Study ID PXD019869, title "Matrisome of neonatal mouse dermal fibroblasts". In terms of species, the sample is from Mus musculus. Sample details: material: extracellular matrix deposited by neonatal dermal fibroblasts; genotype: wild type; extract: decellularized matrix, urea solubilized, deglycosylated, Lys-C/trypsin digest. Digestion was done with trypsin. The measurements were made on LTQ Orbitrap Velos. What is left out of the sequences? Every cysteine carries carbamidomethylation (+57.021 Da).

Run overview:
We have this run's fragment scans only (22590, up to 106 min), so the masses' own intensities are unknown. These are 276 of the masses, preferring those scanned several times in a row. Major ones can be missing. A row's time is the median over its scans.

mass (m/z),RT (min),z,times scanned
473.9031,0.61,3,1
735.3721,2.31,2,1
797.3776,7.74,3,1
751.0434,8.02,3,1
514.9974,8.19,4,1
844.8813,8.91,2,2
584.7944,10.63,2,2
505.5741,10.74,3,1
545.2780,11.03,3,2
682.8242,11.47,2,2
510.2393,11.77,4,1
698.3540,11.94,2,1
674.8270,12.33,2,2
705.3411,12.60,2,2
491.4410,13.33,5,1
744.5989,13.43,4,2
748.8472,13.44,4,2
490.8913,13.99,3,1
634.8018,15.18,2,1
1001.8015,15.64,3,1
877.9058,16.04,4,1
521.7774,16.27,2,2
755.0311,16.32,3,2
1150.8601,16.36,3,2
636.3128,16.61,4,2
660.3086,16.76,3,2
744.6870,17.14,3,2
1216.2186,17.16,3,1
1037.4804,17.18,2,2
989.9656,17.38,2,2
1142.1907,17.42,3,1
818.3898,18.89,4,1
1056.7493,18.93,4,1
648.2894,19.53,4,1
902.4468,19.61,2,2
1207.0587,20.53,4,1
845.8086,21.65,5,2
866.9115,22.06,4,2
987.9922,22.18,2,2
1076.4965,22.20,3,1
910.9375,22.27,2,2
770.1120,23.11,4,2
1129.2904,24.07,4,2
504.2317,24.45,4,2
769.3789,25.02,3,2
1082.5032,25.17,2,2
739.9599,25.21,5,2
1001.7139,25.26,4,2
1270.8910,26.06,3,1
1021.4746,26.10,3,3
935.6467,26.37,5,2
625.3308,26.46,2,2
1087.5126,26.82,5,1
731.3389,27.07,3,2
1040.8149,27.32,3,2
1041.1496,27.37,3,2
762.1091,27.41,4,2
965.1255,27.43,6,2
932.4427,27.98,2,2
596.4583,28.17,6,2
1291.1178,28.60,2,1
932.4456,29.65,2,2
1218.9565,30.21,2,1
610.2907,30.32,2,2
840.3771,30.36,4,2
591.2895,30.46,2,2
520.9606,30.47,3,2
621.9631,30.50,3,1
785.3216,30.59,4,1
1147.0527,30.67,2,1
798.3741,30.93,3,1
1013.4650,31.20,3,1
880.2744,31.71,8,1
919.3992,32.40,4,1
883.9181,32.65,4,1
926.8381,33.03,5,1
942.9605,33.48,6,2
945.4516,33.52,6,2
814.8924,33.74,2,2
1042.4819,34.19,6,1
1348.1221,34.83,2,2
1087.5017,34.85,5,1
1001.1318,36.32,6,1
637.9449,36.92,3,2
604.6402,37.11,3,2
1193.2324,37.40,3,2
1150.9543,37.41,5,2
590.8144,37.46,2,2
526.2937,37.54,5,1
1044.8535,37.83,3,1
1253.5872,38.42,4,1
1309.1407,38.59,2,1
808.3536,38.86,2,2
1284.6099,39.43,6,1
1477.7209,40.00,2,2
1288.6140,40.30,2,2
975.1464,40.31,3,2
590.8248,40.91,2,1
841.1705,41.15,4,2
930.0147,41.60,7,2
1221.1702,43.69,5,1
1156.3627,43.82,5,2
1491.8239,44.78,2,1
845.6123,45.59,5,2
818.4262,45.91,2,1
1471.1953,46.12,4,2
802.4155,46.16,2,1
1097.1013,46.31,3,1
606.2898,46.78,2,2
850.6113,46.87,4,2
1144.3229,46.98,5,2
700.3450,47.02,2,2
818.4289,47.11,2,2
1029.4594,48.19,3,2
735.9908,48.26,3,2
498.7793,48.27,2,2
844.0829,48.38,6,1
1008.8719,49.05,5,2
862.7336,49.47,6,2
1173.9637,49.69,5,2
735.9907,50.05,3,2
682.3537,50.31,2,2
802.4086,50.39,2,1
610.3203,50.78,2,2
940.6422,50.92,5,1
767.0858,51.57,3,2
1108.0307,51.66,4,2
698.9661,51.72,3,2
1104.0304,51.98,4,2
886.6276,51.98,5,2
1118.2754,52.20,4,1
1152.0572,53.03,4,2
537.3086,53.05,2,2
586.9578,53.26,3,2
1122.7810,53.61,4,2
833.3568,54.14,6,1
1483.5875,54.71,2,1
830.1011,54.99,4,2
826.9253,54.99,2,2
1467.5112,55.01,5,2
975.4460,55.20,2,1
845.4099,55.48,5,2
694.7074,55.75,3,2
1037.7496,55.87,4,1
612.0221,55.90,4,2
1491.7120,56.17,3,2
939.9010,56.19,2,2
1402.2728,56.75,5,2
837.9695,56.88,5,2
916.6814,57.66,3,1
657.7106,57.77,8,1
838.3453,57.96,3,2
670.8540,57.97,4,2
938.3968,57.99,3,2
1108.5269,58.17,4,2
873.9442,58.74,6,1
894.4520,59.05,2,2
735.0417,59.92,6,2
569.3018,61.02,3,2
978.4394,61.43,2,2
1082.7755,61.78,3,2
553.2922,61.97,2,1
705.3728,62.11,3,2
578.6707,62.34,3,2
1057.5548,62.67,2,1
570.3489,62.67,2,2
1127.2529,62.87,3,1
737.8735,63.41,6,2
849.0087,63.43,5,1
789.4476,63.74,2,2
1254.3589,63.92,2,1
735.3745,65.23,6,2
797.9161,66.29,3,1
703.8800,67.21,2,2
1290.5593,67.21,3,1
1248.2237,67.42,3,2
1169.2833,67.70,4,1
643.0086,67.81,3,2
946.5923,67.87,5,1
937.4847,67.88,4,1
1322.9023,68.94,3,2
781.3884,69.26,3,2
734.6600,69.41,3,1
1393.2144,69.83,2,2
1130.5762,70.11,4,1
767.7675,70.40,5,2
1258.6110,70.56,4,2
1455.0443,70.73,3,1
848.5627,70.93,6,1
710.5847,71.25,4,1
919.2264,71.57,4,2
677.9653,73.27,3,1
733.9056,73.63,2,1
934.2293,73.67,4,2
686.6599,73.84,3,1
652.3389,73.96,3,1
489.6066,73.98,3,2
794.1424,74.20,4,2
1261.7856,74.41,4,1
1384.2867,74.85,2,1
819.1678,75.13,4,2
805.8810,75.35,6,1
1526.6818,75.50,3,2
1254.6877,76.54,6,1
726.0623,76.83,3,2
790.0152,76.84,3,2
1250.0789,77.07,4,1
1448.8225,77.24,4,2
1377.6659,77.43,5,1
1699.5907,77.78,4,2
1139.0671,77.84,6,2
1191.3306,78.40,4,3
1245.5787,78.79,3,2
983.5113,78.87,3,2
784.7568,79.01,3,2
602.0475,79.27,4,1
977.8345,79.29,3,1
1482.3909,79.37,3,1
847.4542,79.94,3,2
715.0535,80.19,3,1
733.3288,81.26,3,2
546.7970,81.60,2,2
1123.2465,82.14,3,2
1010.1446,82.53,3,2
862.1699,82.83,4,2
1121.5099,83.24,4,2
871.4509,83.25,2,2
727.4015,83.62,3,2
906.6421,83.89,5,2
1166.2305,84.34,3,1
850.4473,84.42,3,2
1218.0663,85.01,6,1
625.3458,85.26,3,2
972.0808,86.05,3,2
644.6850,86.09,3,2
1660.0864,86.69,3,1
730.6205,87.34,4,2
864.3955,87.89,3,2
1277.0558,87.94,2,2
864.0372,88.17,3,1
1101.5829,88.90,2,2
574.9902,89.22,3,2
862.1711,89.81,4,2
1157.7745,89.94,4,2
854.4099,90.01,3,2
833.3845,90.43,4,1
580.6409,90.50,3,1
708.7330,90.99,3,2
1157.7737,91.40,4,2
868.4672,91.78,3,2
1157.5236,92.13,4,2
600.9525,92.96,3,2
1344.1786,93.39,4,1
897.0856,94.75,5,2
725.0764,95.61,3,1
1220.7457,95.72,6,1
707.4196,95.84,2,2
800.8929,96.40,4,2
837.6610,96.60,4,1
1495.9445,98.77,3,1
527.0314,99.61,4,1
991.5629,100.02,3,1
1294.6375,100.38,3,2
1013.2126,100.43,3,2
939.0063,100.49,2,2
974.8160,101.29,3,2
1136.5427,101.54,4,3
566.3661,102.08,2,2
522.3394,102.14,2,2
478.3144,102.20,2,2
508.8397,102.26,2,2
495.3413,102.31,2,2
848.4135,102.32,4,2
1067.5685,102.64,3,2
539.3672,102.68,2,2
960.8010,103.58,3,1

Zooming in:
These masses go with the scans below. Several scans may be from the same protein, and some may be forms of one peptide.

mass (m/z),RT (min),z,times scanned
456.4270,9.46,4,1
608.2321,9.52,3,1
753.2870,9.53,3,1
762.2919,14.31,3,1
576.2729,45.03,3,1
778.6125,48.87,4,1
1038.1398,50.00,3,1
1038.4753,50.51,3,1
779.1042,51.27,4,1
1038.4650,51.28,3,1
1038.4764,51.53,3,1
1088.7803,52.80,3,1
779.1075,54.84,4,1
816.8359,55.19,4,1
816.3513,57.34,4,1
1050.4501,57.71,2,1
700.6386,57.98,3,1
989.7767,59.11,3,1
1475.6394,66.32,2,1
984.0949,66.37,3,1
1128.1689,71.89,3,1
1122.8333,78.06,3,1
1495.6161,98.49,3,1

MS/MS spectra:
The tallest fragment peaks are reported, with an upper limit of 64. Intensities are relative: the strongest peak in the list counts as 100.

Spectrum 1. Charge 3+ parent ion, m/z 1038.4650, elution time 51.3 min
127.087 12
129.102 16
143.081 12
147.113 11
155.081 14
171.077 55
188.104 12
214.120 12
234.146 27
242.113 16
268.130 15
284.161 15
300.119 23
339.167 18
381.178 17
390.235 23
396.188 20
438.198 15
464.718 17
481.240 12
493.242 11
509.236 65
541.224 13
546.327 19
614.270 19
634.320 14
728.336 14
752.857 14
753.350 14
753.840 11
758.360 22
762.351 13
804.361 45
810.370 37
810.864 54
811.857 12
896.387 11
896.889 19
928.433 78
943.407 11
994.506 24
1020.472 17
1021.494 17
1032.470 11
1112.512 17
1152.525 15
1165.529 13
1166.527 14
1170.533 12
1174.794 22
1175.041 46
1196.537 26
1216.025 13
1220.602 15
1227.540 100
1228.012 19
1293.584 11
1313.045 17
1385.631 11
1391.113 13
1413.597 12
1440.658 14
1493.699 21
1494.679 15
Interpretation: SGN[Deamidated]CYLDIRPRGDN[Deamidated]GDTACSNEIGVGVSK
Reliability: fair, 70%
Runners-up: SGNCYLDIRPRGDN[Deamidated]GDTACSN[Deamidated]EIGVGVSK (speculative, 5%); other (speculative, 25%)
Explained peaks for the leading candidate:
y1 147.11
y2 234.15
y4 390.24
y6 546.33
y12 1220.60
y15 1493.70
b13++ 753.35
b14++ 810.86
b16++ 896.89
b22++ 1228.01
b24++ 1313.05
b26++ 1391.11
b27++ 1440.66
y1-H2O 129.10
p-H2O+++ 1032.47
GVG internal 214.12

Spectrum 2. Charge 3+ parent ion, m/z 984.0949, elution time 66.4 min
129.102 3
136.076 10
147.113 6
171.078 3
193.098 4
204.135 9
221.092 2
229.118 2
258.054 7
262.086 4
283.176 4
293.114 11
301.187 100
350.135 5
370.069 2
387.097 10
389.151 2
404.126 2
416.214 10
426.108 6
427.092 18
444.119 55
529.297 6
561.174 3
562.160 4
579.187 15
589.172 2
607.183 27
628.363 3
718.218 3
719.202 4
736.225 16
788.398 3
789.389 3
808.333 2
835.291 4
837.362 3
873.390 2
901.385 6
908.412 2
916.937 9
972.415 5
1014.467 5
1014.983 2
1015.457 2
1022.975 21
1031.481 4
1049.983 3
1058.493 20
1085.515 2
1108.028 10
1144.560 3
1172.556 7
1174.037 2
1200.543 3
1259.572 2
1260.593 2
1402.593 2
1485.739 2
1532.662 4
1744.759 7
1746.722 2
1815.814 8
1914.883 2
Interpretation: CN[Ammonia-loss]EGYEVAPDGRTCVDINECVLDPGK
Reliability: fair, 75%
Runners-up: other (speculative, 25%)
Explained peaks:
y1 147.11
y2 204.14
y3 301.19
y4 416.21
y5 529.30
y6 628.36
y7 788.40
y9 1031.48
y10 1144.56
y16++ 916.94
y18++ 1022.98
y19++ 1058.49
y20++ 1108.03
y21++ 1172.56
b2 258.05
b3 387.10
b4 444.12
b5 607.18
b6 736.23
b7 835.29
b25++ 1402.59
y1-H2O 129.10
y3-H2O 283.18
y16-NH3++ 908.41
y19-NH3++ 1049.98
b3-NH3 370.07
b4-H2O 426.11
b4-NH3 427.09
b5-H2O 589.17
b6-H2O 718.22
b6-NH3 719.20
a5 579.19
GY-CO internal 193.10
GY internal 221.09
EV internal 229.12
TC internal 262.09
YE internal 293.11
EGY internal 350.14
ECV internal 389.15
NEC internal 404.13
imm. Y 136.08

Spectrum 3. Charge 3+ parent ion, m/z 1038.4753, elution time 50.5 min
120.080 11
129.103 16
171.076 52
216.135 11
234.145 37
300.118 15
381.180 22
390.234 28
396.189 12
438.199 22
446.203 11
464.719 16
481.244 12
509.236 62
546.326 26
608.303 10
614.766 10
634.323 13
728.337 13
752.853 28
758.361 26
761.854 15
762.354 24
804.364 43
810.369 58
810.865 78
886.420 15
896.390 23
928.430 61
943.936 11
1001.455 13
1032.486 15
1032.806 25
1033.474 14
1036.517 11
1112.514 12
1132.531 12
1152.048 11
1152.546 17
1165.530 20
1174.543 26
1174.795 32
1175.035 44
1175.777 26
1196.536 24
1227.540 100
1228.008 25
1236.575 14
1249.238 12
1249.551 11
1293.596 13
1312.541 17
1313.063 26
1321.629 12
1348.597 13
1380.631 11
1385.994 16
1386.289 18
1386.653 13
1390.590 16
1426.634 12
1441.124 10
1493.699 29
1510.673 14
Interpretation: SGNCYLDIRPRGDN[Deamidated]GDTACSNEIGVGVSK isolated at M+1
Reliability: tentative, 60%
Runners-up: SGNCYLDIRPRGDN[Deamidated]GDTACSN[Deamidated]EIGVGVSK (speculative, 30%)
Explained peaks for the leading candidate:
y2 234.15
y4 390.23
y6 546.33
y13 1321.63
y15 1493.70
y22++ 1152.05
b13++ 752.85
b14++ 810.37
b16++ 896.39
b24++ 1312.54
b26++ 1390.59
y1-H2O 129.10
y2-H2O 216.14
y11-NH3 1132.53
b14++ isotope 810.87
y22++ isotope 1152.55

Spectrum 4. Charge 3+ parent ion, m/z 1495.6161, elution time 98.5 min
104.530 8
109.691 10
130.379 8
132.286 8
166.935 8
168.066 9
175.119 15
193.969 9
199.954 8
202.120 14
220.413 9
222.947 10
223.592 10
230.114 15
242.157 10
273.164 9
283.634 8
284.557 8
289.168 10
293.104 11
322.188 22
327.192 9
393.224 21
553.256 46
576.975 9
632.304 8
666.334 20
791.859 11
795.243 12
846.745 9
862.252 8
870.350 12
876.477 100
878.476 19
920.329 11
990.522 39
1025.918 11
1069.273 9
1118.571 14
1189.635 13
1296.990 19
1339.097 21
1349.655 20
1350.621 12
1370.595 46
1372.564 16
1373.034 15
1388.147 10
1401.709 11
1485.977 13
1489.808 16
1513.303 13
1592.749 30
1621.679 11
Interpretation: NVIGGFECTCEEGFEPGPM[Oxidation]M[Oxidation]TCEDINECAQNPLLCAFR
Reliability: fair, 80%
Runners-up: other (speculative, 20%)
Explained peaks:
y1 175.12
y2 322.19
y3 393.22
y4 553.26
y5 666.33
y7 876.48
y8 990.52
y9 1118.57
y10 1189.64
y11 1349.66
y13 1592.75

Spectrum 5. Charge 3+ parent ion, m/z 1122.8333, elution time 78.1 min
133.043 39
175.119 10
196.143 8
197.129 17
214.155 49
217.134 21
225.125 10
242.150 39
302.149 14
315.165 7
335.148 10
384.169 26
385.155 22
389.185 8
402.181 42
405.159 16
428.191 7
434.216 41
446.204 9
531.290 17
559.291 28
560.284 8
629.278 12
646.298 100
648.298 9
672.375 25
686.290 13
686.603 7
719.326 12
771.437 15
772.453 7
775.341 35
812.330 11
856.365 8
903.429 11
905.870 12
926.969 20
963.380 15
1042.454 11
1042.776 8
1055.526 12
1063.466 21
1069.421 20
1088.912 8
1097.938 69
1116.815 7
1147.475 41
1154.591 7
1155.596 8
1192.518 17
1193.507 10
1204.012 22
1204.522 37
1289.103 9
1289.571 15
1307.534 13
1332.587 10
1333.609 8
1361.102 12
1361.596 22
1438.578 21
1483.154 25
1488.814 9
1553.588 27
Interpretation: QICPFGSGIIVGPDDSAVDMDECKEPDVCR
Reliability: firm, 99%
Explained peaks:
y1 175.12
y2 335.15
y3 434.22
y6 775.34
y7 903.43
y8 1063.47
y9 1192.52
y10 1307.53
y11 1438.58
y12 1553.59
y15++ 905.87
y16++ 963.38
y18++ 1069.42
y19++ 1097.94
y20++ 1147.48
y21++ 1204.01
y24++ 1332.59
y27++ 1483.15
y28+++ 1042.45
b2 242.15
b3 402.18
b5 646.30
b25++ 1361.10
b2-NH3 225.13
b3-H2O 384.17
b3-NH3 385.16
b5-NH3 629.28
b6-NH3 686.29
b10-H2O 1055.53
b11-H2O 1154.59
b11-NH3 1155.60
a2 214.16
p-H2O+++ 1116.82
PFG internal 302.15
GSGI internal 315.17
PFGS internal 389.19
CPF internal 405.16
PFGSG internal 446.20
PFGSGI internal 559.29
imm. C(cam) 133.04
y21++ isotope 1204.52
b25++ isotope 1361.60

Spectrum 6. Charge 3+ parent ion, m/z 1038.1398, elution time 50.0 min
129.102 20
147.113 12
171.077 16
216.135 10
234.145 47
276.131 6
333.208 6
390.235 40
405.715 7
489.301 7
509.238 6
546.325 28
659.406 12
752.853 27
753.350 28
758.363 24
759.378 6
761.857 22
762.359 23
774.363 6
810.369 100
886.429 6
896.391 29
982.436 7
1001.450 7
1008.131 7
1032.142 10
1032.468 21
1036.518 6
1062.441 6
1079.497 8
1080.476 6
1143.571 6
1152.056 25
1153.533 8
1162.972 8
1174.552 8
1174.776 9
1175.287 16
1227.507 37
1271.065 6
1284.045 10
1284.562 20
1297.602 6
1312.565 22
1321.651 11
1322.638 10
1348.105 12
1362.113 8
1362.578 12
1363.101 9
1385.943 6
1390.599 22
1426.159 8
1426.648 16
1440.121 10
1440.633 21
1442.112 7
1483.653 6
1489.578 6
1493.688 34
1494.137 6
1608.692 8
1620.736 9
Interpretation: SGNCYLDIRPRGDN[Deamidated]GDTACSNEIGVGVSK
Reliability: firm, 98%
Explained peaks:
y1 147.11
y2 234.15
y3 333.21
y4 390.24
y5 489.30
y6 546.33
y7 659.41
y13 1321.65
y15 1493.69
y16 1608.69
y22++ 1152.06
b9 1079.50
b13++ 752.85
b14++ 810.37
b16++ 896.39
b18++ 982.44
b19++ 1062.44
b21++ 1162.97
b22++ 1227.51
b23++ 1284.05
b24++ 1312.57
b25++ 1362.11
b26++ 1390.60
b27++ 1440.12
b28++ 1483.65
y1-H2O 129.10
y2-H2O 216.14
p-H2O+++ 1032.14
p-NH3+++ 1032.47
b13++ isotope 753.35
b27++ isotope 1440.63

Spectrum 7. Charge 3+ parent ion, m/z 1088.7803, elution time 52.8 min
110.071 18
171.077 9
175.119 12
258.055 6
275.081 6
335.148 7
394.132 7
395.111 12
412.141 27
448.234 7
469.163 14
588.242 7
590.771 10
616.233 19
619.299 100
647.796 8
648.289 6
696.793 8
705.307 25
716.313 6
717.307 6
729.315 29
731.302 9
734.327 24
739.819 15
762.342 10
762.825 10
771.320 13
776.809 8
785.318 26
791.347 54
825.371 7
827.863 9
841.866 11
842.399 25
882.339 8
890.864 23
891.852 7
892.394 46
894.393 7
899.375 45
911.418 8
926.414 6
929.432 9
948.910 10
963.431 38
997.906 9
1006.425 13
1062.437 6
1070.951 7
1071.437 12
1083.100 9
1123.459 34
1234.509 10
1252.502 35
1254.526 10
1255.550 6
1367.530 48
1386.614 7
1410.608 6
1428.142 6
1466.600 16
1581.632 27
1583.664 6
Interpretation: CNHGFILSHNNDCIDVDECATGN[Deamidated]GNLCR isolated at M+1
Reliability: good, 90%
Explained peaks:
y1 175.12
y2 335.15
y3 448.23
y5 619.30
y6 734.33
y7 791.35
y8 892.39
y9 963.43
y10 1123.46
y11 1252.50
y12 1367.53
y13 1466.60
y14 1581.63
b2 275.08
b3 412.14
b4 469.16
b5 616.23
b6 729.32
b7 842.40
b8 929.43
b10++ 590.77
b11++ 647.80
b12++ 705.31
b13++ 785.32
b14++ 841.87
b15++ 899.38
b16++ 948.91
b17++ 1006.43
b18++ 1070.95
y6-NH3 717.31
y11-H2O 1234.51
b2-NH3 258.06
b3-H2O 394.13
b3-NH3 395.11
b7-NH3 825.37
b8-H2O 911.42
b12-NH3++ 696.79
b13-NH3++ 776.81
b15-NH3++ 890.86
b17-NH3++ 997.91
b18-NH3++ 1062.44
imm. H 110.07

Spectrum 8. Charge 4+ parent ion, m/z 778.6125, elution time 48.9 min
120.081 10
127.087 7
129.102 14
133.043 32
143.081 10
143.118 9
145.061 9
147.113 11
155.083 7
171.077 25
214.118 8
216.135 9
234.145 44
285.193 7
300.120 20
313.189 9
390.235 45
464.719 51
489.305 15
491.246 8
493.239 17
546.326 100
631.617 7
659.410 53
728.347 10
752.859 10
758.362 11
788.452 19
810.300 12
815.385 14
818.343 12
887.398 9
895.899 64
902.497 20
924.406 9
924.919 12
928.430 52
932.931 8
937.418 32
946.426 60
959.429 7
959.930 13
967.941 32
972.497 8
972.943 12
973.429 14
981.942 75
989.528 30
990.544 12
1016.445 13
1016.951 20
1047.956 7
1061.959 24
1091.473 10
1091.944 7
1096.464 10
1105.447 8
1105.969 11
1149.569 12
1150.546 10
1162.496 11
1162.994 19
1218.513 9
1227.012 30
Compared with scan 6, the neutral mass is about 0.98 Da lighter. Recurring here: scan 6's b13++, y1, y2, y4, y5, y6 and y7. Moved by the same mass, divided by the ion's charge: scan 6's b16++ to 895.90, b18++ to 981.94, b19++ to 1061.96, b21++ to 1162.50, b22++ to 1227.01.
Interpretation: SGNCYLDIRPRGDNGDTACSNEIGVGVSK
Reliability: firm, 99%
Explained peaks:
y1 147.11
y2 234.15
y4 390.24
y5 489.31
y6 546.33
y7 659.41
y8 788.45
y9 902.50
y10 989.53
y11 1149.57
b2 145.06
b13++ 752.86
b16++ 895.90
b17++ 946.43
b18++ 981.94
b19++ 1061.96
b21++ 1162.50
b22++ 1227.01
b22+++ 818.34
y1-H2O 129.10
y2-H2O 216.14
y10-NH3 972.50
y19-NH3++ 959.93
b17-H2O++ 937.42
b18-H2O++ 972.94
b18-NH3++ 973.43
b20-H2O++ 1096.46
b22-NH3++ 1218.51
GVG internal 214.12
GVGV internal 313.19
imm. C(cam) 133.04
b21++ isotope 1162.99

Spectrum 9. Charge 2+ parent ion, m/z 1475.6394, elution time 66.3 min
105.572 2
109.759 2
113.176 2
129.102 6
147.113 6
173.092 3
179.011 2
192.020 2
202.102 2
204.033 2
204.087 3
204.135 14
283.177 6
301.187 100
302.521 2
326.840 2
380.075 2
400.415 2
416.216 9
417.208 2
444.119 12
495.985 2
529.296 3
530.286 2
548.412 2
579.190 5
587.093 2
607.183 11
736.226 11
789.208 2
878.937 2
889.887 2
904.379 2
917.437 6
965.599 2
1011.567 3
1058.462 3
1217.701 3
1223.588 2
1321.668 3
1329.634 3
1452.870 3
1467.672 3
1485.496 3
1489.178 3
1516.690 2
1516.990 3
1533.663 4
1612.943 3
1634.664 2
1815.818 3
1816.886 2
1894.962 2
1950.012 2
Interpretation: CN[Ammonia-loss]EGYEVAPDGRTCVDINECVLDPGK
Reliability: speculative, 35%
Runners-up: other (fair, 65%)
Explained peaks:
y1 147.11
y2 204.14
y3 301.19
y4 416.22
y5 529.30
y8 917.44
b4 444.12
b5 607.18
b6 736.23
y1-H2O 129.10
y3-H2O 283.18
a5 579.19

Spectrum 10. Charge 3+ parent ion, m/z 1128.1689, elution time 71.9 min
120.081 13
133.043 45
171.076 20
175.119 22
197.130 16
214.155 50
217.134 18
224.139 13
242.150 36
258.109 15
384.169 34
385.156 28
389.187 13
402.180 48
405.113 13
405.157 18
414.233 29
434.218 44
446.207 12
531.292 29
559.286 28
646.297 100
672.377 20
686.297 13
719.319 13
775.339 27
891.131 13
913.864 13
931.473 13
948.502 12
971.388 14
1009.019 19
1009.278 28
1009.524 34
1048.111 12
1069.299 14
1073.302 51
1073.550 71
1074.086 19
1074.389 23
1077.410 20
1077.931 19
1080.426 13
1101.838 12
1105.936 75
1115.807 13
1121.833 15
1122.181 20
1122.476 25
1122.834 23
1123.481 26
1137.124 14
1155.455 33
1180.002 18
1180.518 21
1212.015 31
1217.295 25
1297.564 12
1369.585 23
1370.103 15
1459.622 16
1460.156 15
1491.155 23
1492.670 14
Compared with scan 5, this peptide measures about 16.01 Da heavier. Shared peaks include scan 5's b2, b3, b5, y1, y3 and y6. Moved by the same mass, divided by the ion's charge: scan 5's y15++ to 913.86, y16++ to 971.39, y18++ to 1077.41, y19++ to 1105.94, y20++ to 1155.46.
Interpretation: QICPFGSGIIVGPDDSAVDM[Oxidation]DECKEPDVCR
Reliability: good, 90%
Explained peaks:
y1 175.12
y3 434.22
y6 775.34
y15++ 913.86
y16++ 971.39
y18++ 1077.41
y19++ 1105.94
y20++ 1155.46
y21++ 1212.02
y27++ 1491.16
b2 242.15
b3 402.18
b5 646.30
b10 1073.55
b2-H2O 224.14
b3-H2O 384.17
b3-NH3 385.16
b6-NH3 686.30
a2 214.16
p-NH3+++ 1122.48
CPF internal 405.16
PFGSG internal 446.21
PFGSGI internal 559.29
imm. F 120.08
imm. C(cam) 133.04

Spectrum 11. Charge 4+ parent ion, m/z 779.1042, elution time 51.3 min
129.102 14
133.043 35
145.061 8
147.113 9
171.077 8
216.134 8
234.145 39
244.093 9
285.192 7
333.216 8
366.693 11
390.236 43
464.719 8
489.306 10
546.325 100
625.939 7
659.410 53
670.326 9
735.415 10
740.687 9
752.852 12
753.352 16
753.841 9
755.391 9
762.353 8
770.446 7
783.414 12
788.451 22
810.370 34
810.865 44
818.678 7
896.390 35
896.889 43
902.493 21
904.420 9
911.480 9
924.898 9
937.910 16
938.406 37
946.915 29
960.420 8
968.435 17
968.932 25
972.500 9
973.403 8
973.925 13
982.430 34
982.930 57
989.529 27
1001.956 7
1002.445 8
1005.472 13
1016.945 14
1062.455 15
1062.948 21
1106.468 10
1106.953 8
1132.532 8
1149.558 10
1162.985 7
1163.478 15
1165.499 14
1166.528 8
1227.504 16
Interpretation: SGNCYLDIRPRGDN[Deamidated]GDTACSNEIGVGVSK isolated at M+1
Reliability: fair, 80%
Runners-up: SGN[Deamidated]CYLDIRPRGDNGDTACSNEIGVGVSK isolated at M+1 (speculative, 10%)
Explained peaks for the leading candidate:
y1 147.11
y2 234.15
y3 333.22
y4 390.24
y5 489.31
y6 546.33
y7 659.41
y8 788.45
y9 902.49
y10 989.53
y11 1149.56
y19++ 968.93
b2 145.06
b13++ 752.85
b14++ 810.37
b16++ 896.39
b17++ 946.92
b18++ 982.43
b19++ 1062.46
b21++ 1162.99
b22++ 1227.50
b22+++ 818.68
b27+++ 960.42
y1-H2O 129.10
y2-H2O 216.13
y8-H2O 770.45
y10-NH3 972.50
y11-NH3 1132.53
b17-H2O++ 937.91
b17-NH3++ 938.41
b18-NH3++ 973.93
NE internal 244.09
imm. C(cam) 133.04
b13++ isotope 753.35
b14++ isotope 810.87
b16++ isotope 896.89
b18++ isotope 982.93
b19++ isotope 1062.95
b21++ isotope 1163.48

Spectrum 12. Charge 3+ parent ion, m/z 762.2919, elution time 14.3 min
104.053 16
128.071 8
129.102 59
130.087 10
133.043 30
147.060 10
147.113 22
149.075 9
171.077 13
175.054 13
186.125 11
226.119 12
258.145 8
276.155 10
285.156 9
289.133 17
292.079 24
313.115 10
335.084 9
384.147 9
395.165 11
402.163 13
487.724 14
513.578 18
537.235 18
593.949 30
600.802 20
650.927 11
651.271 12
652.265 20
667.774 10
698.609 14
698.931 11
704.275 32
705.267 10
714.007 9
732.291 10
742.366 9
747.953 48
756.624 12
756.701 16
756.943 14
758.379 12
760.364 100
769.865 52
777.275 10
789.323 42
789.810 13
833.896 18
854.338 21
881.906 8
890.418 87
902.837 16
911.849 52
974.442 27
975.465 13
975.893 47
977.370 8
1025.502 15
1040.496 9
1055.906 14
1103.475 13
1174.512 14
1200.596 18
Interpretation: [Carbamyl]-MCKDEDECAEGKHDCTEK
Reliability: good, 85%
Runners-up: other (speculative, 15%)
Explained peaks:
y1 147.11
y2 276.16
y4 537.24
y5 652.27
y6 789.32
y6++ 395.17
y8 974.44
y8++ 487.72
y9 1103.48
y10 1174.51
y11++ 667.77
y12++ 732.29
y13++ 789.81
y14++ 854.34
y15++ 911.85
y16++ 975.89
y17++ 1055.91
y17+++ 704.28
b1 175.05
b2 335.08
y1-H2O 129.10
y1-NH3 130.09
y2-H2O 258.15
y15-H2O++ 902.84
a1 147.06
p-NH3+++ 756.62
imm. M 104.05
imm. C(cam) 133.04

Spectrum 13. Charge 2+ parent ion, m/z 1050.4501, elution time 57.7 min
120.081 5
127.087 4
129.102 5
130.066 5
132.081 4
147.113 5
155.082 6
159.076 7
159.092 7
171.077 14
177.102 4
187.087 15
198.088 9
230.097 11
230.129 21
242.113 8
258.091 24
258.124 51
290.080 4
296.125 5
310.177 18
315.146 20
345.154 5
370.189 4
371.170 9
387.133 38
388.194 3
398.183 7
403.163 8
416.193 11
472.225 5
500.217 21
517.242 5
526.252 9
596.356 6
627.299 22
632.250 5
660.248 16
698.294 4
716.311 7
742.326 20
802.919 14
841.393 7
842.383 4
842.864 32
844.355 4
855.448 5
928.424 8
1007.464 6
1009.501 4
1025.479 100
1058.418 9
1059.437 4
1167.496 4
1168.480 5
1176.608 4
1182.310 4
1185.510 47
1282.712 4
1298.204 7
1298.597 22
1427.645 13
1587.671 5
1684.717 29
Interpretation: AWGTPCELCPSVN[Deamidated]TSEYK
Reliability: firm, 99%
Explained peaks:
y1 147.11
y2 310.18
y4 526.25
y5 627.30
y6 742.33
y7 841.39
y8 928.42
y9 1025.48
y10 1185.51
y11 1298.60
y12 1427.65
y13 1587.67
y14 1684.72
y14++ 842.86
b2 258.12
b3 315.15
b4 416.19
y1-H2O 129.10
y9-H2O 1007.46
y10-H2O 1167.50
y10-NH3 1168.48
b4-H2O 398.18
a2 230.13
GT internal 159.08
PC-CO internal 230.10
PC internal 258.09
CE internal 290.08
WGT internal 345.15
PCE internal 387.13
CEL internal 403.16
PCEL internal 500.22
PCELC internal 660.25
imm. W 159.09

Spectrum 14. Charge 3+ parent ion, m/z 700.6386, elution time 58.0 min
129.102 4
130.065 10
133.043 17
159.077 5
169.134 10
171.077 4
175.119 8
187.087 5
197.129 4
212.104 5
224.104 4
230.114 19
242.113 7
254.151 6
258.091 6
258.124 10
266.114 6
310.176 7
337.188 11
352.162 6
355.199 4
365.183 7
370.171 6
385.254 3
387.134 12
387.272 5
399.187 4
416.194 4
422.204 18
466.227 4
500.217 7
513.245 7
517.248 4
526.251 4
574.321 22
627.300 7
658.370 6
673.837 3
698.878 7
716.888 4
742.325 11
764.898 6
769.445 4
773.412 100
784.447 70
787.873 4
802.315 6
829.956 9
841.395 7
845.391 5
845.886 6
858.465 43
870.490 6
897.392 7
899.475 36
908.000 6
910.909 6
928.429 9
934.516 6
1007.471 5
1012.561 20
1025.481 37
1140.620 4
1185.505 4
The same neutral mass as scan 13, at another charge and at about the same time. Shared peaks include that scan's y2, y4, y5, y6, y7, y8, y9 and y10.
Interpretation: AWGTPCELCPSVN[Deamidated]TSEYK
Reliability: firm, 99%
Explained peaks:
y2 310.18
y4 526.25
y5 627.30
y6 742.33
y7 841.40
y8 928.43
y9 1025.48
y10 1185.51
b2 258.12
b4 416.19
b5 513.25
b7 802.32
y1-H2O 129.10
y9-H2O 1007.47
b8-H2O 897.39
imm. C(cam) 133.04

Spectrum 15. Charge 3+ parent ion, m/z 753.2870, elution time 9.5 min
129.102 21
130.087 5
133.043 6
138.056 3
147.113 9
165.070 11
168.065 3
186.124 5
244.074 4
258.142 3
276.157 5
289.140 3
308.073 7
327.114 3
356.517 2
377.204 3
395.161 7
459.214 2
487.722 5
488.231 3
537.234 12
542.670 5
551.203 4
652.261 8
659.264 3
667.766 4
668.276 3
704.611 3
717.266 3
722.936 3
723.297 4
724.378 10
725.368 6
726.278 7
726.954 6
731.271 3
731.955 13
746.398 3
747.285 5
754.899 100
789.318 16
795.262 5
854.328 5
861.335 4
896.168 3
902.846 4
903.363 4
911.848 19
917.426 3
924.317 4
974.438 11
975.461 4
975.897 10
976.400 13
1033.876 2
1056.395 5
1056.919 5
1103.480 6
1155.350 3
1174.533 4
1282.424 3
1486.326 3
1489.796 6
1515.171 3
Compared with scan 12, the neutral mass is about 27.01 Da lighter. The peaks in common include scan 12's y8, y8++, y9, y10, y11++, y14++, y15++ and y16++. Shifted by that mass: that scan's b2 to 308.07.
Interpretation: M[Oxidation]CKDEDECAEGKHDCTEK
Reliability: firm, 99%
Explained peaks:
y1 147.11
y2 276.16
y3 377.20
y4 537.23
y5 652.26
y6 789.32
y6++ 395.16
y7 917.43
y7++ 459.21
y8 974.44
y8++ 487.72
y9 1103.48
y10 1174.53
y11++ 667.77
y14++ 854.33
y15++ 911.85
y16++ 975.90
b2 308.07
b4 551.20
b6 795.26
b7 924.32
b8++ 542.67
b17++ 1056.40
y1-H2O 129.10
y1-NH3 130.09
y2-H2O 258.14
y11-NH3++ 659.26
y12-H2O++ 723.30
y15-H2O++ 902.85
b2-CH4SO 244.07
b6-CH4SO 731.27
b12-H2O++ 726.28
p-CH4SO+++ 731.96
p-H2O+++ 747.29
GK internal 186.12
imm. C(cam) 133.04
y16++ isotope 976.40

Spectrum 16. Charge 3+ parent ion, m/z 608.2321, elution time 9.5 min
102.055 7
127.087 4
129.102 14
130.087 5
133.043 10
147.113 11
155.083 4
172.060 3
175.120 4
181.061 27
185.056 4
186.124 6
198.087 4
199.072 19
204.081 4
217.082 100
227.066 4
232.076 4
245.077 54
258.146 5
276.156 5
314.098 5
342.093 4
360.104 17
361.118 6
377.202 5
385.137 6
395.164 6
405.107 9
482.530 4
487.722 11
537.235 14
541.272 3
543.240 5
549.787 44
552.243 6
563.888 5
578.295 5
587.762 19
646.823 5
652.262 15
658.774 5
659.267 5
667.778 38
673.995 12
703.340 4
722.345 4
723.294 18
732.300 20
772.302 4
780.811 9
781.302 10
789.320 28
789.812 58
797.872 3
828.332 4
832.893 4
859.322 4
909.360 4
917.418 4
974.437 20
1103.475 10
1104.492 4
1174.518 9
Relative to scan 15, this peptide measures about 435.16 Da lighter. Shared peaks include scan 15's y6, y6++, y7, y8, y8++, y9, y10 and y11++. Shifted by that mass: that scan's b6 to 360.10 (b3 here).
Interpretation: DEDECAEGKHDCTEK
Reliability: firm, 99%
Explained peaks:
y1 147.11
y2 276.16
y3 377.20
y4 537.24
y5 652.26
y6 789.32
y6++ 395.16
y7 917.42
y8 974.44
y8++ 487.72
y9 1103.48
y9++ 552.24
y10 1174.52
y10++ 587.76
y11++ 667.78
y12++ 732.30
y13++ 789.81
b2 245.08
b3 360.10
y1-H2O 129.10
y1-NH3 130.09
y2-H2O 258.15
y9-H2O++ 543.24
y11-H2O++ 658.77
y11-NH3++ 659.27
y12-H2O++ 723.29
y13-H2O++ 780.81
y13-NH3++ 781.30
b2-H2O 227.07
b3-H2O 342.09
a2 217.08
GK internal 186.12
CA-CO internal 204.08
CA internal 232.08
ECA internal 361.12
DEC internal 405.11
imm. E 102.06
imm. C(cam) 133.04

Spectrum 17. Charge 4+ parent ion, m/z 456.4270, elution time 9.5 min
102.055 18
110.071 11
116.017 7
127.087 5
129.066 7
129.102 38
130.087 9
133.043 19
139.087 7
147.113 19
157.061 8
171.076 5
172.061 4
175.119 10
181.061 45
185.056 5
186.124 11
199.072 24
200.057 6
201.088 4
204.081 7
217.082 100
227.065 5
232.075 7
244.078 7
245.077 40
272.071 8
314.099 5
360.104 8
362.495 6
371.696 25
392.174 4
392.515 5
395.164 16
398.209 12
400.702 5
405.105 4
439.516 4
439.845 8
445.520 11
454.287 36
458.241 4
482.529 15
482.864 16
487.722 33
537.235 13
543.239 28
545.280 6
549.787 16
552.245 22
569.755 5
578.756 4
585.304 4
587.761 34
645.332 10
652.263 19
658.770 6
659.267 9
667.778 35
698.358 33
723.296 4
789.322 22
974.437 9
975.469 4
Same neutral mass as scan 16, in a different charge state and at about the same time. Recurring here: scan 16's y5, y6, y6++, y8, y8++, y9++, y10++ and y11++.
Interpretation: DEDECAEGKHDCTEK
Reliability: firm, 99%
Explained peaks:
y1 147.11
y4 537.24
y5 652.26
y6 789.32
y6++ 395.16
y8 974.44
y8++ 487.72
y9++ 552.25
y10++ 587.76
y10+++ 392.17
y11++ 667.78
y11+++ 445.52
b2 245.08
b3 360.10
y1-H2O 129.10
y1-NH3 130.09
y9-H2O++ 543.24
y10-H2O++ 578.76
y11-H2O++ 658.77
y11-NH3++ 659.27
y12-H2O++ 723.30
b2-H2O 227.07
a2 217.08
GK internal 186.12
AE internal 201.09
CA-CO internal 204.08
CA internal 232.08
DEC internal 405.11
imm. E 102.06
imm. H 110.07
imm. C(cam) 133.04

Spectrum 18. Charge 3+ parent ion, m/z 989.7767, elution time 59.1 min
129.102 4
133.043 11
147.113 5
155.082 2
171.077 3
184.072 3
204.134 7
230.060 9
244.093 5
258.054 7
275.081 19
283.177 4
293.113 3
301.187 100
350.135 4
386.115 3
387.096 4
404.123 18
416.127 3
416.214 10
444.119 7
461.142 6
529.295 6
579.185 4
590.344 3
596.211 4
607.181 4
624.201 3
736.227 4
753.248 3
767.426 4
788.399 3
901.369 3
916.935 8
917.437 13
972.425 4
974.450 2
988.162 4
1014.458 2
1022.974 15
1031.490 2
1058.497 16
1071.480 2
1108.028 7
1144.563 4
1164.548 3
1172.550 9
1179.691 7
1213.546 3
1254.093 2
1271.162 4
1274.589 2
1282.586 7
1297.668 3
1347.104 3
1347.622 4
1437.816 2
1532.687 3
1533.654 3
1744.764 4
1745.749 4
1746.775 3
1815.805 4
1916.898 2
Interpretation: CNEGYEVAPDGRTCVDINECVLDPGK
Reliability: good, 90%
Explained peaks:
y1 147.11
y2 204.13
y3 301.19
y4 416.21
y5 529.30
y7 788.40
y8 917.44
y9 1031.49
y10 1144.56
y16++ 916.94
y17++ 974.45
y18++ 1022.97
y19++ 1058.50
y20++ 1108.03
y21++ 1172.55
y22++ 1254.09
y23++ 1282.59
y24++ 1347.10
b2 275.08
b3 404.12
b4 461.14
b5 624.20
b6 753.25
y1-H2O 129.10
y3-H2O 283.18
y9-NH3 1014.46
b2-NH3 258.05
b3-H2O 386.12
b3-NH3 387.10
b4-NH3 444.12
b5-NH3 607.18
b6-NH3 736.23
a1 133.04
a5 596.21
PG internal 155.08
NE internal 244.09
YE internal 293.11
EGY internal 350.14

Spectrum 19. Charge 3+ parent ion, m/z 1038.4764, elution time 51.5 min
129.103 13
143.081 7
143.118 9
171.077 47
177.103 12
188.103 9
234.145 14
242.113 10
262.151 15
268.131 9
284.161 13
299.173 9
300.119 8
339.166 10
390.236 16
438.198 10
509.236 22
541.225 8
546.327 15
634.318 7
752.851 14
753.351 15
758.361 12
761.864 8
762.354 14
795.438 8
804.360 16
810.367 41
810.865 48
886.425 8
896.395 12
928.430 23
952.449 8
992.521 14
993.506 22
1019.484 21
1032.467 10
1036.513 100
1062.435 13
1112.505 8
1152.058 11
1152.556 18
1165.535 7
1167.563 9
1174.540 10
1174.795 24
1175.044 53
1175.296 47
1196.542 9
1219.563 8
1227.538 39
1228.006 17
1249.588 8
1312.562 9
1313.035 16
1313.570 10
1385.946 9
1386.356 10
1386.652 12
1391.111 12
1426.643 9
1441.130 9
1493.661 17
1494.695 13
Interpretation: SGNCYLDIRPRGDN[Deamidated]GDTACSNEIGVGVSK isolated at M+1
Reliability: fair, 65%
Runners-up: SGNCYLDIRPRGDN[Deamidated]GDTACSN[Deamidated]EIGVGVSK (speculative, 20%); other (speculative, 15%)
Explained peaks for the leading candidate:
y2 234.15
y4 390.24
y6 546.33
y22++ 1152.06
b13++ 752.85
b14++ 810.37
b16++ 896.40
b24++ 1312.56
y1-H2O 129.10
p-NH3+++ 1032.47
b13++ isotope 753.35
b14++ isotope 810.87
y22++ isotope 1152.56

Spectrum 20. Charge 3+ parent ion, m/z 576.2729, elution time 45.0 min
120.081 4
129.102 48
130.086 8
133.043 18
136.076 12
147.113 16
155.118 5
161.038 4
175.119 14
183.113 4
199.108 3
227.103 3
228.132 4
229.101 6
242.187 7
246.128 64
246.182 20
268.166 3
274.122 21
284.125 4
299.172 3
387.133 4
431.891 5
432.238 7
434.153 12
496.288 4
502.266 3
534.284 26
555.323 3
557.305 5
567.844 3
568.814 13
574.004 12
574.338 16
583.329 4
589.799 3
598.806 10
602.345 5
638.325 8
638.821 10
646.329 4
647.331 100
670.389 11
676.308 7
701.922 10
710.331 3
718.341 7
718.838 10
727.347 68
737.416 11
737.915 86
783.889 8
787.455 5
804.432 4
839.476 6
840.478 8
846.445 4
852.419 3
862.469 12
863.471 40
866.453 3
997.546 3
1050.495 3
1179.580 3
Interpretation: CLCPEGFSLSSTGRR
Reliability: firm, 99%
Explained peaks:
y1 175.12
y8 863.47
y8++ 432.24
y10++ 534.28
y11++ 598.81
y12++ 647.33
y12+++ 431.89
y13++ 727.35
y14++ 783.89
b2 274.12
b3 434.15
y6-NH3 646.33
y8-NH3 846.45
y11-NH3 1179.58
y11-H2O++ 589.80
y12-H2O++ 638.33
y12-NH3++ 638.82
y13-H2O++ 718.34
y13-NH3++ 718.84
a1 133.04
a2 246.13
PE-CO internal 199.11
PE internal 227.10
PEG internal 284.13
CPE internal 387.13
imm. F 120.08

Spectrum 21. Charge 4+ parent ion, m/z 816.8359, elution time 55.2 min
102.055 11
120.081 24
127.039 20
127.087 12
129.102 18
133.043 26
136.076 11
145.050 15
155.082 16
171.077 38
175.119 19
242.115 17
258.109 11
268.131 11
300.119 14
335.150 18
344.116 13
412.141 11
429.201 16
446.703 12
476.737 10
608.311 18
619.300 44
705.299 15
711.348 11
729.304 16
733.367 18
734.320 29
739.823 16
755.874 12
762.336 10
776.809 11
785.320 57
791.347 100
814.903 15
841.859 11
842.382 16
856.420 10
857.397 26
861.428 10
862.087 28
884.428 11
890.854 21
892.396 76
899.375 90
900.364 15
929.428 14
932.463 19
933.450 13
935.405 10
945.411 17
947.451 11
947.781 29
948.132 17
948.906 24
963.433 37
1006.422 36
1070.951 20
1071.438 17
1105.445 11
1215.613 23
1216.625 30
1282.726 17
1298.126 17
Interpretation: CNHGFILSHNNDCIDVDECATGN[Deamidated]GNLCR isolated at M+1
Reliability: good, 90%
Explained peaks:
y1 175.12
y2 335.15
y5 619.30
y6 734.32
y7 791.35
y8 892.40
y8++ 446.70
y9 963.43
b3 412.14
b6 729.30
b8 929.43
b12++ 705.30
b13++ 785.32
b14++ 841.86
b15++ 899.38
b16++ 948.91
b17++ 1006.42
b18++ 1070.95
y9-H2O 945.41
y10-H2O 1105.45
b13-NH3++ 776.81
b15-NH3++ 890.85
a1 133.04
imm. E 102.06
imm. F 120.08

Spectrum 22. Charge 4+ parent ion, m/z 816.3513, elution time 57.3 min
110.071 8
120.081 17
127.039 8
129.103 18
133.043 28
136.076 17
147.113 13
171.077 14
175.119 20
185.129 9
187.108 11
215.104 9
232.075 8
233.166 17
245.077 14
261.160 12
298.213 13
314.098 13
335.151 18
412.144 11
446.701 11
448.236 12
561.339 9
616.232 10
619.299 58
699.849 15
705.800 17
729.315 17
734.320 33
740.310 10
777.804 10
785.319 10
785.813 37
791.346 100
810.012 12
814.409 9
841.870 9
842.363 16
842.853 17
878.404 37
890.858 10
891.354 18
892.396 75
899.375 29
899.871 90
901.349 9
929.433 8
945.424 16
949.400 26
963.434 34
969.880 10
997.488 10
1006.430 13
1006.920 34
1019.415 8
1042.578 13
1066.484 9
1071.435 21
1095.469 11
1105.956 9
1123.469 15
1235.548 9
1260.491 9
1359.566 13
Interpretation: CNHGFILSHNNDCIDVDECATGNGNLCR
Reliability: good, 90%
Explained peaks:
y1 175.12
y2 335.15
y3 448.24
y5 619.30
b3 412.14
b5 616.23
b6 729.32
b8 929.43
b9 1066.48
b13++ 785.32
b14++ 841.87
b15++ 899.38
b17++ 1006.43
y9-NH3 945.42
b15-NH3++ 890.86
a1 133.04
imm. H 110.07
imm. F 120.08
b15-NH3++ isotope 891.35

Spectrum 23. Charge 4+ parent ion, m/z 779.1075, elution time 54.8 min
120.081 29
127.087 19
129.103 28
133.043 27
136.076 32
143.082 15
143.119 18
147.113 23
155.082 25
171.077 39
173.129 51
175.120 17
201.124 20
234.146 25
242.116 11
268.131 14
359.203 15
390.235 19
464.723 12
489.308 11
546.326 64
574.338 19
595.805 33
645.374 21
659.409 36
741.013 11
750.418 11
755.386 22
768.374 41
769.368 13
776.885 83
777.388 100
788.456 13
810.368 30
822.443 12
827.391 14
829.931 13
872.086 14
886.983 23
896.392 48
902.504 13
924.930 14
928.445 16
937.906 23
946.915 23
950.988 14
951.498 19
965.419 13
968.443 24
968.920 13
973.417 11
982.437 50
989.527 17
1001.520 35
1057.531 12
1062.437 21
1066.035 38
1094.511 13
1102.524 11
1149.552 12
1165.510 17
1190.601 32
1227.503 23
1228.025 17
Interpretation: SGN[Deamidated]CYLDIRPRGDNGDTACSNEIGVGVSK isolated at M+1
Reliability: good, 90%
Explained peaks:
y1 147.11
y2 234.15
y4 390.24
y5 489.31
y6 546.33
y7 659.41
y8 788.46
y9 902.50
y10 989.53
y11 1149.55
y19++ 968.44
b14++ 810.37
b16++ 896.39
b17++ 946.92
b18++ 982.44
b19++ 1062.44
b22++ 1227.50
y1-H2O 129.10
b17-H2O++ 937.91
b18-H2O++ 973.42
imm. C(cam) 133.04
imm. Y 136.08

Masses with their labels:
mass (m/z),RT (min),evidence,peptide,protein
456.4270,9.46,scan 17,DEDECAEGKHDCTEK,Fbn1
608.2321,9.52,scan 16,DEDECAEGKHDCTEK,Fbn1
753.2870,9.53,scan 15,M[Oxidation]CKDEDECAEGKHDCTEK,Fbn1
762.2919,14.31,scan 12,[Carbamyl]-MCKDEDECAEGKHDCTEK,Fbn1
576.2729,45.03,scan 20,CLCPEGFSLSSTGRR,Fbn1
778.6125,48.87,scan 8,SGNCYLDIRPRGDNGDTACSNEIGVGVSK,Fbn1
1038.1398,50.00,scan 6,SGNCYLDIRPRGDN[Deamidated]GDTACSNEIGVGVSK,Fbn1
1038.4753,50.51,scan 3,SGNCYLDIRPRGDN[Deamidated]GDTACSNEIGVGVSK isolated at M+1 (uncertain),Fbn1
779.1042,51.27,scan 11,SGNCYLDIRPRGDN[Deamidated]GDTACSNEIGVGVSK isolated at M+1 (uncertain),Fbn1
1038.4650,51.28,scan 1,SGN[Deamidated]CYLDIRPRGDN[Deamidated]GDTACSNEIGVGVSK (uncertain),"Fbn1, if the peptide is right"
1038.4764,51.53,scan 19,SGNCYLDIRPRGDN[Deamidated]GDTACSNEIGVGVSK isolated at M+1 (uncertain),Fbn1
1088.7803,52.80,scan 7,CNHGFILSHNNDCIDVDECATGN[Deamidated]GNLCR isolated at M+1,Fbn1
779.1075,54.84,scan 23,SGN[Deamidated]CYLDIRPRGDNGDTACSNEIGVGVSK isolated at M+1,Fbn1
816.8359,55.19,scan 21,CNHGFILSHNNDCIDVDECATGN[Deamidated]GNLCR isolated at M+1,Fbn1
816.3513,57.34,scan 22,CNHGFILSHNNDCIDVDECATGNGNLCR,Fbn1
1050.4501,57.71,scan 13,AWGTPCELCPSVN[Deamidated]TSEYK,Fbn1
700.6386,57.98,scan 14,AWGTPCELCPSVN[Deamidated]TSEYK,Fbn1
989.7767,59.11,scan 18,CNEGYEVAPDGRTCVDINECVLDPGK,Fbn1
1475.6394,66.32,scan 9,CN[Ammonia-loss]EGYEVAPDGRTCVDINECVLDPGK (only a guess),"Fbn1, if the peptide is right"
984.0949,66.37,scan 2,CN[Ammonia-loss]EGYEVAPDGRTCVDINECVLDPGK (uncertain),"Fbn1, if the peptide is right"
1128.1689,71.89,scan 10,QICPFGSGIIVGPDDSAVDM[Oxidation]DECKEPDVCR,Fbn1
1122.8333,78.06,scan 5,QICPFGSGIIVGPDDSAVDMDECKEPDVCR,Fbn1
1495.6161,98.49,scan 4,NVIGGFECTCEEGFEPGPM[Oxidation]M[Oxidation]TCEDINECAQNPLLCAFR (uncertain),"Fbn1, if the peptide is right"

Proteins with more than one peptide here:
- Scans 3, 5, 6, 7, 8, 10, 11, 12, 13, 14, 15, 16, 17, 18, 19, 20, 21, 22 and 23: 8 peptides of Fibrillin-1 (Fbn1, Q61554). These scans cover residues 1533-1561, 1571-1588, 1918-1945, 1960-1985, 2040-2054, 2111-2140 and 2246-2263 of its 2873 residues. Scans 1, 2, 4 and 9 may belong here too.